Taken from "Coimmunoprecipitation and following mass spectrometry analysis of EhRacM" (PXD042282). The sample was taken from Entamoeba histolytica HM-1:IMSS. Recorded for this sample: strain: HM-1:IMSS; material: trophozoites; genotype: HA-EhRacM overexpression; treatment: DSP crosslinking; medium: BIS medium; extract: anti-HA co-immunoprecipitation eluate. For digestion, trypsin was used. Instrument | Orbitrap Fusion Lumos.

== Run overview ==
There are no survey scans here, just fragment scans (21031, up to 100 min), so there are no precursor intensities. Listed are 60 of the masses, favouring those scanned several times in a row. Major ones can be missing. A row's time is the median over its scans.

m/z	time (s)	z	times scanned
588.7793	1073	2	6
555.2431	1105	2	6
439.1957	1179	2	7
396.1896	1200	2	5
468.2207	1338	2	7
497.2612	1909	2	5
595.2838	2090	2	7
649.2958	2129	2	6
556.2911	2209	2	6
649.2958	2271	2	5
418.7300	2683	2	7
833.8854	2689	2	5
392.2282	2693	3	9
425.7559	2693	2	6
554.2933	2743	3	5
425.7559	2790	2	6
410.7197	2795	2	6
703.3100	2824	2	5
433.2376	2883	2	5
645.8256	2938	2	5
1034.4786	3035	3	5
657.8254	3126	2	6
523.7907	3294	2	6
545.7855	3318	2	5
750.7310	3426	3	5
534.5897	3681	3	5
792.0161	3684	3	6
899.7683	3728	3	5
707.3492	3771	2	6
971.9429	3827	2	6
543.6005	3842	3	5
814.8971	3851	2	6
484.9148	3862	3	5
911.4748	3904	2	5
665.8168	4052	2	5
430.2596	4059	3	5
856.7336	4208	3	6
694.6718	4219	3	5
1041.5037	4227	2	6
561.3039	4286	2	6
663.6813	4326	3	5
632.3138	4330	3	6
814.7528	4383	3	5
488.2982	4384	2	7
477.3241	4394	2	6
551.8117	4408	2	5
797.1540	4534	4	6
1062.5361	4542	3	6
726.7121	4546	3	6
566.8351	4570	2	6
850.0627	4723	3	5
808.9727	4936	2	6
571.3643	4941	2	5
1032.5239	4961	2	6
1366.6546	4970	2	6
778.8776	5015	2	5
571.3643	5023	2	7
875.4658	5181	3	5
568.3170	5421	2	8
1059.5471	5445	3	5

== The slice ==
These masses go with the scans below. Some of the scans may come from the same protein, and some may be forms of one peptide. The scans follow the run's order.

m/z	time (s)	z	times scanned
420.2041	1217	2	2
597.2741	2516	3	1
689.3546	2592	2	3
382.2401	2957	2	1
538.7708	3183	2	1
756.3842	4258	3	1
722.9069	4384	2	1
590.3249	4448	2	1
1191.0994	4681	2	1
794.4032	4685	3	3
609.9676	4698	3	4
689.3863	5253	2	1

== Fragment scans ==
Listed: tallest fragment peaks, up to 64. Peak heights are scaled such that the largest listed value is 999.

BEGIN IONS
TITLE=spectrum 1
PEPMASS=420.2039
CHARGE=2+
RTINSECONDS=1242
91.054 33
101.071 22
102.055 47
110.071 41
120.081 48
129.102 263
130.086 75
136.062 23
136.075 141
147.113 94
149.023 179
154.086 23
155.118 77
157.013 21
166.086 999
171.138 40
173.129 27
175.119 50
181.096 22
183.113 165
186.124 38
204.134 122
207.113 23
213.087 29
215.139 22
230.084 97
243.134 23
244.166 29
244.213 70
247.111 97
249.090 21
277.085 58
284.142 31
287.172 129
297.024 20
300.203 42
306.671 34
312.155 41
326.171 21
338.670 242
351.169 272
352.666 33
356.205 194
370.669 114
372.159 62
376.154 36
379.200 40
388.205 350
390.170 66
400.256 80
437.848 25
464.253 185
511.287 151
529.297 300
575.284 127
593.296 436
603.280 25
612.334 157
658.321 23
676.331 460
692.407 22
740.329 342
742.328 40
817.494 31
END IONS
Matches:
  VM[+15.9949]EIM[+15.9949]GK | 99%
Source protein: VWFA domain-containing protein (EHI_096790, C4LWI9)
Assigned peaks:
  676.331 y6-CH4SO
  593.296 y5
  388.205 parent-CH4SO++
  740.329 y6
  529.297 y5-CH4SO
  351.169 y3
  129.102 y1-H2O
  338.670 y6-CH4SO++
  464.253 y4
  183.113 b2-CH4SO
  287.172 y3-CH4SO
  575.284 y5-H2O
  204.134 y2
  370.669 y6++
  247.111 b2
  147.113 y1
  400.256 y4-CH4SO
  130.086 y1-NH3
  390.170 int M[+15.9949]EI
  372.159 int M[+15.9949]EI-H2O
  102.055 Imm-E
  312.155 b3-CH4SO
  186.124 y2-H2O
  376.154 b3

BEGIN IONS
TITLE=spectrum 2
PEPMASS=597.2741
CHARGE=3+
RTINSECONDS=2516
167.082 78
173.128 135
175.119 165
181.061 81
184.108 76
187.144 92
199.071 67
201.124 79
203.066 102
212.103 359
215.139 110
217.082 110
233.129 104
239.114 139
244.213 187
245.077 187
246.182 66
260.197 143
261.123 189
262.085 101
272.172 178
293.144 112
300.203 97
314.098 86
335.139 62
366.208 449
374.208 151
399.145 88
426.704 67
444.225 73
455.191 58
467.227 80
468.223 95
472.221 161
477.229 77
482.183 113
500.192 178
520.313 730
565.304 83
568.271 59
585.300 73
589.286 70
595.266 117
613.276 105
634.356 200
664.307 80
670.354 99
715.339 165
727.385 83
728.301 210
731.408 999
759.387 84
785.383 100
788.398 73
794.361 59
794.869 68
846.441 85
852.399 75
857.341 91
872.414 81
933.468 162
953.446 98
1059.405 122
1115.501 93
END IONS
Matches:
  NM[+15.9949]HTIDESDPNPYIK | 99%
Source protein: VWFA domain-containing protein (EHI_096790, C4LWI9)
Assigned peaks:
  731.408 y6
  520.313 y4
  366.208 y6++
  212.103 int PN
  728.301 b6
  634.356 y5
  261.123 int PY
  245.077 int DE
  500.192 b4
  933.468 y8
  472.221 int PNPY
  374.208 int PYI
  260.197 y2
  239.114 int HT
  1059.405 b9
  595.266 b5-H2O
  482.183 b4-H2O
  215.139 int TI
  217.082 int ES
  613.276 b5
  233.129 int PY-CO
  203.066 int SD
  262.085 b2
  187.144 int TI-CO
  857.341 b7
  399.145 b3
  846.441 y7
  664.307 b6-CH4SO
  467.227 int HTID
  184.108 int PN-CO
  585.300 int PNPYI
  199.071 int ES-H2O

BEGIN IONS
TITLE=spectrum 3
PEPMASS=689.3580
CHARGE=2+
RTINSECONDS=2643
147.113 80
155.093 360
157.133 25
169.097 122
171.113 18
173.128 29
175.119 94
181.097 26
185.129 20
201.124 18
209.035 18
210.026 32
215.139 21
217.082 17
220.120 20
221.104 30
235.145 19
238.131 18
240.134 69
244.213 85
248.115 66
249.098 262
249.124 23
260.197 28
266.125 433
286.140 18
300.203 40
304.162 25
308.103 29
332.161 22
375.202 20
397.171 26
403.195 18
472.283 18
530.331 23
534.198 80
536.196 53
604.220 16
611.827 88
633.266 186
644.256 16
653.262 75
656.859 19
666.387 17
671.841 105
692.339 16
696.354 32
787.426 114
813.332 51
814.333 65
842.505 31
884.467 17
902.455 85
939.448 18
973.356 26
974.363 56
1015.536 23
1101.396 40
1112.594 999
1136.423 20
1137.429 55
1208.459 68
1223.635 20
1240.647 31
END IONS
Matches:
  HQPIDQELIER | 99%
Source protein: RBR-type E3 ubiquitin transferase (EHI_120320, C4M8I4)
Assigned peaks:
  1112.594 y9
  266.125 b2
  249.098 b2-NH3
  787.426 y6
  175.119 y1
  611.827 y10-H2O++
  902.455 y7
  248.115 b2-H2O
  696.354 int PIDQEL
  1240.647 y10
  304.162 y2
  530.331 y4
  1015.536 y8
  1223.635 y10-NH3
  238.131 a2

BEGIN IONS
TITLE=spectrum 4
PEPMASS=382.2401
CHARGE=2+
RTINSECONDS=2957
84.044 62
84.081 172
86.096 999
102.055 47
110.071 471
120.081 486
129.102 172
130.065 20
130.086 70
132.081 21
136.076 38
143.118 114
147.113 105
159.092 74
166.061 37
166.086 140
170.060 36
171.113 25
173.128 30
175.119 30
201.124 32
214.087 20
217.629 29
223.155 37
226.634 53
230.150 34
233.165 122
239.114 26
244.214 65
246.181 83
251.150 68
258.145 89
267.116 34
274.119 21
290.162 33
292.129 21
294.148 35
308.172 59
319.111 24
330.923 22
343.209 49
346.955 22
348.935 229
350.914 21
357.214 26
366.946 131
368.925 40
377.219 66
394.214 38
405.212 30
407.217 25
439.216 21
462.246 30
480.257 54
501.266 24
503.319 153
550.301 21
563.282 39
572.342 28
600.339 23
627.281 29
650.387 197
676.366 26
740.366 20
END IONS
Matches:
  IFSGIVK | 99%
Source protein: RBR-type E3 ubiquitin transferase (EHI_120320, C4M8I4)
Assigned peaks:
  86.096 Imm-L/I
  120.081 Imm-F
  650.387 y6
  84.081 Imm-K-NH3
  129.102 y1-H2O
  503.319 y5
  233.165 a2
  143.118 int GI-CO
  147.113 y1
  258.145 int SGI
  246.181 y2
  130.086 y1-NH3
  377.219 a4
  405.212 b4
  357.214 int SGIV
  171.113 int GI
  292.129 int FSG
  274.119 int FSG-H2O

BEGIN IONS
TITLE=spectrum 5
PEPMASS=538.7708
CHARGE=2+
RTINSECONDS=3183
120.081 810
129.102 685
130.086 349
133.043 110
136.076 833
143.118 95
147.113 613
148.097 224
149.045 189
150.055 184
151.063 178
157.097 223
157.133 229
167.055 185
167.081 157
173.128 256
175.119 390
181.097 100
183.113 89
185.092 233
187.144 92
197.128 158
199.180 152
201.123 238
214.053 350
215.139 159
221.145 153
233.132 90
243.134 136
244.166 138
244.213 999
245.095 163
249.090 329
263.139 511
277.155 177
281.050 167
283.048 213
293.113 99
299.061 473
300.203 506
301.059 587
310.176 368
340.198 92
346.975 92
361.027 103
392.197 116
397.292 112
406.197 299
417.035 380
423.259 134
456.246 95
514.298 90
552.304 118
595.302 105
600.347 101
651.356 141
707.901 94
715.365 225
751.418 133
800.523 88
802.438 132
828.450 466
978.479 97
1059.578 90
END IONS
Matches:
  TM[+15.9949]LYEIYK | 99%
Source protein: RBR-type E3 ubiquitin transferase (EHI_120320, C4M8I4)
Assigned peaks:
  136.076 Imm-Y
  129.102 y1-H2O
  147.113 y1
  828.450 y6
  310.176 y2
  130.086 y1-NH3
  249.090 b2
  406.197 int LYE
  185.092 b2-CH4SO
  715.365 y5
  423.259 y3
  552.304 y4

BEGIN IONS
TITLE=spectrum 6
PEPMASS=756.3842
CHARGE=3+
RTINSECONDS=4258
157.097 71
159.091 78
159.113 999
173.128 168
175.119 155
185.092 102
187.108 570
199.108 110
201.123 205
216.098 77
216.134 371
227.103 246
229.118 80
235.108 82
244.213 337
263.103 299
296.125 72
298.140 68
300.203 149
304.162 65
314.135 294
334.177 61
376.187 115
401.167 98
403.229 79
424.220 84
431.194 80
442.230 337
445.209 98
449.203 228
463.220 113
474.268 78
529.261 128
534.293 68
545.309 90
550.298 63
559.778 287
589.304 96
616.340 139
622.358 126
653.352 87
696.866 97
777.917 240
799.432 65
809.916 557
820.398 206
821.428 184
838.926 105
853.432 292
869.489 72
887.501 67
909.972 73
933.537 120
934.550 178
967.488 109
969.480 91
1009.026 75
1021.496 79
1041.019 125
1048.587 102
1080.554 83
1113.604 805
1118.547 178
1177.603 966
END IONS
Matches:
  SVFDLSPESKPFLGM[+15.9949]AAAVER | 99%
Source protein: VWFA domain-containing protein (EHI_096790, C4LWI9)
Assigned peaks:
  159.113 a2
  1177.603 y11
  1113.604 y11-CH4SO
  187.108 b2
  809.916 y15++
  216.134 int SK
  442.230 int PESK
  263.103 int FD
  314.135 int SPE
  853.432 y16++
  227.103 int PE
  777.917 y15-CH4SO++
  449.203 b4
  820.398 y8
  201.123 int LS
  821.428 y16-CH4SO++
  173.128 int LS-CO
  175.119 y1
  616.340 y6
  1041.019 y19++
  376.187 int FDL
  463.220 int FDLS
  199.108 int PE-CO
  967.488 y18++
  185.092 int SP
  401.167 int SPES
  696.866 y13++
  589.304 y11++
  545.309 y5
  653.352 y12++
  1080.554 y10
  235.108 int FD-CO
  431.194 b4-H2O
  229.118 int DL
  403.229 y3
  474.268 y4
  1009.026 y19-CH4SO++
  909.972 y17++
  296.125 int SPE-H2O
  869.489 y9-CH4SO
  157.097 int SP-CO
  304.162 y2
  334.177 b3

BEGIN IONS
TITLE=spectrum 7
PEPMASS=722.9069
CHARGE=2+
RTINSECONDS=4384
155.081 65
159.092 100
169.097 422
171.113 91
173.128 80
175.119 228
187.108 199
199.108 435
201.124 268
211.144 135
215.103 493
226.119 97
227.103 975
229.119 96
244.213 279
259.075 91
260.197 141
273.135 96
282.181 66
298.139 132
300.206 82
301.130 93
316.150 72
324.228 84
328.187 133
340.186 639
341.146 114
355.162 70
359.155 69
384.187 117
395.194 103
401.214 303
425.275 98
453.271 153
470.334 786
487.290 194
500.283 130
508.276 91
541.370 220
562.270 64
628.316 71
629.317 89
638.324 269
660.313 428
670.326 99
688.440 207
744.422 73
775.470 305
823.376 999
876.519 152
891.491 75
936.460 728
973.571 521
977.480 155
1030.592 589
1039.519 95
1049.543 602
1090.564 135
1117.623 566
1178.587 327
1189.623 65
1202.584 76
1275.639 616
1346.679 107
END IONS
Matches:
  VDLSGPTSFAPLIK | 99%
Source protein: VWFA domain-containing protein (EHI_096790, C4LWI9)
Assigned peaks:
  470.334 y4
  1030.592 y10
  1117.623 y11
  973.571 y9
  215.103 b2
  775.470 y7
  541.370 y5
  688.440 y6
  187.108 a2
  487.290 y9++
  876.519 y8
  260.197 y2
  328.187 b3
  298.139 int DLS-H2O
  324.228 int PLI
  316.150 int DLS
  282.181 int APL

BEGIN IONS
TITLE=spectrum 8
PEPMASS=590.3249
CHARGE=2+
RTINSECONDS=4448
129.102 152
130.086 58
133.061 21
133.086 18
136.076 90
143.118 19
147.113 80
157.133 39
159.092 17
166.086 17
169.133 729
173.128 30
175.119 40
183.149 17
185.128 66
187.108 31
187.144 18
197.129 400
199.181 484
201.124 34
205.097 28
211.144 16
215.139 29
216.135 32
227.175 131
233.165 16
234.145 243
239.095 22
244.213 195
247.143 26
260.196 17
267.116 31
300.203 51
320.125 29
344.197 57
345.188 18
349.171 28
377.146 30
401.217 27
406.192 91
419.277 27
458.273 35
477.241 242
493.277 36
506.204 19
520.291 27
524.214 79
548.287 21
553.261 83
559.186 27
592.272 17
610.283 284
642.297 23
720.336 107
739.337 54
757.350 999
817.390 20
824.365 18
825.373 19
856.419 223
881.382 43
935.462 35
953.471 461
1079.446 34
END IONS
Matches:
  LIPVFGFGDSK | 99%
Source protein: VWFA domain-containing protein (EHI_096790, C4LWI9)
Assigned peaks:
  757.350 y7
  169.133 int PV-CO
  199.181 a2
  953.471 y9
  197.129 int PV
  610.283 y6
  234.145 y2
  477.241 y9++
  856.419 y8
  129.102 y1-H2O
  227.175 b2
  406.192 y4
  553.261 y5
  147.113 y1
  130.086 y1-NH3
  344.197 int PVF
  739.337 y7-H2O
  935.462 y9-H2O
  216.135 y2-H2O
  377.146 int GFGD
  320.125 int FGD
  205.097 int FG
  349.171 y3
  401.217 int PVFG
  247.143 int VF
  548.287 int PVFGF
  183.149 int IP-CO
  592.272 y6-H2O
  211.144 int IP

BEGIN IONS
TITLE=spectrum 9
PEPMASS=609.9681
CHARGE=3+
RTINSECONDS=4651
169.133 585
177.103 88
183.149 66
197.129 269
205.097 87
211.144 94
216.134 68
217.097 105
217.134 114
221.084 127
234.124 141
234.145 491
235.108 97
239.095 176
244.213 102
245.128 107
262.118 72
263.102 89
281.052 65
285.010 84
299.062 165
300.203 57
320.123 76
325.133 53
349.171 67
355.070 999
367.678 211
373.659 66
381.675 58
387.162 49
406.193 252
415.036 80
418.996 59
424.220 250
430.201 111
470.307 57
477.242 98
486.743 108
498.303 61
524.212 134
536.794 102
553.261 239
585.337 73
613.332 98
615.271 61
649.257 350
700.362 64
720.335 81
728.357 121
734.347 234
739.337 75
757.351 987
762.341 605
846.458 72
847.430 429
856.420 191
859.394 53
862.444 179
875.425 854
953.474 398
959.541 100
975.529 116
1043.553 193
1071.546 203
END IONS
Against scan 8, this peptide measures about 648.25 Da heavier. The peaks in common include scan 8's y2, y3, y4, y5, y7, y8, y9 and y9++. Moved by the same mass: scan 8's b2 to 875.425 (b7 here).
Matches:
  FDDDRLIPVFGFGDSK | 99%
Source protein: VWFA domain-containing protein (EHI_096790, C4LWI9)
Assigned peaks:
  757.351 y7
  875.425 b7
  762.341 b6
  169.133 int PV-CO
  234.145 y2
  847.430 a7
  953.474 y9
  649.257 b5
  197.129 int PV
  406.193 y4
  553.261 y5
  734.347 a6
  1071.546 b9
  1043.553 a9
  856.420 y8
  486.743 b8++
  477.242 y9++
  235.108 a2
  211.144 int IP
  263.102 b2
  177.103 int FG-CO
  205.097 int FG
  320.123 int FGD
  739.337 y7-H2O
  262.118 int GFG
  216.134 y2-H2O
  349.171 y3
  183.149 int IP-CO
  498.303 int DRLI
  381.675 b6++
  325.133 b5++
  387.162 int DDR

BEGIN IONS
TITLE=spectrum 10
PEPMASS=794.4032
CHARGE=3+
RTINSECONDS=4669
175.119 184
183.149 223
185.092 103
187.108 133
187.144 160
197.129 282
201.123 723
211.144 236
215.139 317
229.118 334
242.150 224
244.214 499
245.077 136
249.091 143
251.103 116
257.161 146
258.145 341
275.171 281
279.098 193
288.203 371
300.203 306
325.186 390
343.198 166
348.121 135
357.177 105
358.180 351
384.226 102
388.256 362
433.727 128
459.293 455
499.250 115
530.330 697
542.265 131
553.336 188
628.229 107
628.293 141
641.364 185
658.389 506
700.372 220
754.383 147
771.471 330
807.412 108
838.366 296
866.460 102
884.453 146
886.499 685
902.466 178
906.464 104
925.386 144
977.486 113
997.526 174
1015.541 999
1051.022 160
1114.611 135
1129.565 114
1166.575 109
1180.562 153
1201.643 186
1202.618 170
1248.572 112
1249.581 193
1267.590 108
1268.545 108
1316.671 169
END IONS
Matches:
  ITQPIM[+15.9949]TTYDSVEDLQAALQK | 99%
Source protein: VWFA domain-containing protein (EHI_096790, C4LWI9)
Assigned peaks:
  1015.541 y9
  201.123 int VE-CO
  530.330 y5
  886.499 y8
  658.389 y6
  459.293 y4
  325.186 b3-H2O
  388.256 y3
  358.180 int PIM[+15.9949]
  258.145 y2-NH3
  229.118 int VE
  771.471 y7
  215.139 b2
  197.129 b2-H2O
  275.171 y2
  211.144 int PI
  242.150 int LQ
  183.149 int PI-CO
  700.372 b6
  279.098 int YD
  1249.581 b11-H2O
  553.336 b5
  1201.643 y11
  641.364 y6-NH3
  902.466 b8
  997.526 y9-H2O
  1316.671 y12
  343.198 b3
  187.144 a2
  1180.562 b10
  257.161 y2-H2O
  884.453 b8-H2O
  249.091 int M[+15.9949]T
  245.077 int ED
  1114.611 y10
  187.108 int SV
  251.103 int YD-CO
  1267.590 b11
  357.177 int DLQ
  384.226 int LQAA

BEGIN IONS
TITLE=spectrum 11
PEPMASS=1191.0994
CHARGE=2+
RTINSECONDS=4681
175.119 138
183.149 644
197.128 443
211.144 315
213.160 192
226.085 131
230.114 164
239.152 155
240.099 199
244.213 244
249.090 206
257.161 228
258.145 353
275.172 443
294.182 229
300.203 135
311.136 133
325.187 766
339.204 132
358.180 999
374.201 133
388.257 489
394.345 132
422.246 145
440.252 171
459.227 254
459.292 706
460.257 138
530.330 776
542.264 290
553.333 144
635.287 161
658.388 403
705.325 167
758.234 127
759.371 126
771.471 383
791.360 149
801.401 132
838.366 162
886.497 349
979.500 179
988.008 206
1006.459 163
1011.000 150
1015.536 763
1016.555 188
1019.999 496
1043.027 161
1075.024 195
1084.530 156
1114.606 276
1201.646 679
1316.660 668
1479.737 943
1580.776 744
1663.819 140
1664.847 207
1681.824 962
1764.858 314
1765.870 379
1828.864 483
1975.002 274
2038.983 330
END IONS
The same neutral mass as scan 10, at another charge and at about the same time. Shared peaks include that scan's y5, y6, y7, y8, y9, y10, y11 and y12.
Matches:
  ITQPIM[+15.9949]TTYDSVEDLQAALQK | 99%
Source protein: VWFA domain-containing protein (EHI_096790, C4LWI9)
Assigned peaks:
  358.180 int PIM[+15.9949]
  1681.824 y15
  1479.737 y13
  530.330 y5
  325.187 b3-H2O
  1015.536 y9
  1580.776 y14
  459.292 y4
  1201.646 y11
  1316.660 y12
  183.149 int PI-CO
  1019.999 y18++
  388.257 y3
  1828.864 y16
  197.128 b2-H2O
  275.172 y2
  658.388 y6
  771.471 y7
  1765.870 y16-CH4SO isotope
  258.145 y2-NH3
  886.497 y8
  2038.983 y18
  211.144 int PI
  1764.858 y16-CH4SO
  1114.606 y10
  1975.002 y18-CH4SO
  459.227 int PIM[+15.9949]T
  257.161 y2-H2O
  988.008 y18-CH4SO++
  249.090 int M[+15.9949]T
  1075.024 y19-H2O++
  440.252 b4
  230.114 int TQ
  1011.000 y18-H2O++
  422.246 b4-H2O
  553.333 b5
  1663.819 y15-H2O
  339.204 int QPI

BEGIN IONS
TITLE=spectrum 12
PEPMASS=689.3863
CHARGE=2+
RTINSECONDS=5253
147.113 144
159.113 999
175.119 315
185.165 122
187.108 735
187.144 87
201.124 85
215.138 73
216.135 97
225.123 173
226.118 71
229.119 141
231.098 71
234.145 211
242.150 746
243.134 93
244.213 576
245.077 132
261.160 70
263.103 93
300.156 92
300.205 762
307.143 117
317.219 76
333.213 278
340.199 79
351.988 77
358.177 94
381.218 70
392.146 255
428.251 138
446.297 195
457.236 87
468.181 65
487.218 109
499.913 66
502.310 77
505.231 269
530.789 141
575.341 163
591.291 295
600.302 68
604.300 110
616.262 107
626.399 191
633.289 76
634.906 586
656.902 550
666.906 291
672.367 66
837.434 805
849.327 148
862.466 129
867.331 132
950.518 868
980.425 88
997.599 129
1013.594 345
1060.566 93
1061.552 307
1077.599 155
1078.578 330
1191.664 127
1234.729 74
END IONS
Matches:
  SVIQIFDEIVSK | 99%
Source protein: Uncharacterized protein (EHI_006950, C4M0G8)
Assigned peaks:
  159.113 a2
  950.518 y8
  837.434 y7
  187.108 b2
  1078.578 y9
  1061.552 y9-NH3
  333.213 y3
  505.231 int IFDE
  392.146 int FDE
  234.145 y2
  446.297 y4
  575.341 y5
  147.113 y1
  530.789 y9-H2O++
  428.251 b4
  1191.664 y10
  216.135 y2-H2O
  1060.566 y9-H2O

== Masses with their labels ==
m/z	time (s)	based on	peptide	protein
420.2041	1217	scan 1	VM[+15.9949]EIM[+15.9949]GK	VWFA domain-containing protein (C4LWI9)
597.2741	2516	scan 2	NM[+15.9949]HTIDESDPNPYIK	VWFA domain-containing protein (C4LWI9)
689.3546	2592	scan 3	HQPIDQELIER	RBR-type E3 ubiquitin transferase (C4M8I4)
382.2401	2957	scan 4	IFSGIVK	RBR-type E3 ubiquitin transferase (C4M8I4)
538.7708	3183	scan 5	TM[+15.9949]LYEIYK	RBR-type E3 ubiquitin transferase (C4M8I4)
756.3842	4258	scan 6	SVFDLSPESKPFLGM[+15.9949]AAAVER	VWFA domain-containing protein (C4LWI9)
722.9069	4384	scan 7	VDLSGPTSFAPLIK	VWFA domain-containing protein (C4LWI9)
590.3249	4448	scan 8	LIPVFGFGDSK	VWFA domain-containing protein (C4LWI9)
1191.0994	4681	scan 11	ITQPIM[+15.9949]TTYDSVEDLQAALQK	VWFA domain-containing protein (C4LWI9)
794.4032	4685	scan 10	ITQPIM[+15.9949]TTYDSVEDLQAALQK	VWFA domain-containing protein (C4LWI9)
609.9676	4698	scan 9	FDDDRLIPVFGFGDSK	VWFA domain-containing protein (C4LWI9)
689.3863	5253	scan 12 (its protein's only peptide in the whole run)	SVIQIFDEIVSK	Uncharacterized protein (C4M0G8) (rests on one peptide)

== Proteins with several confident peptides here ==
- Scans 1, 2, 6, 7, 8, 9, 10 and 11: 7 peptides of VWFA domain-containing protein (EHI_096790, C4LWI9). These scans cover residues 13-33, 62-83, 88-103, 108-128 and 136-149 of its 263 residues.
- Scans 3, 4 and 5: 3 peptides of RBR-type E3 ubiquitin transferase (EHI_120320, C4M8I4). These scans cover residues 6-13, 90-96 and 120-130 of its 268 residues.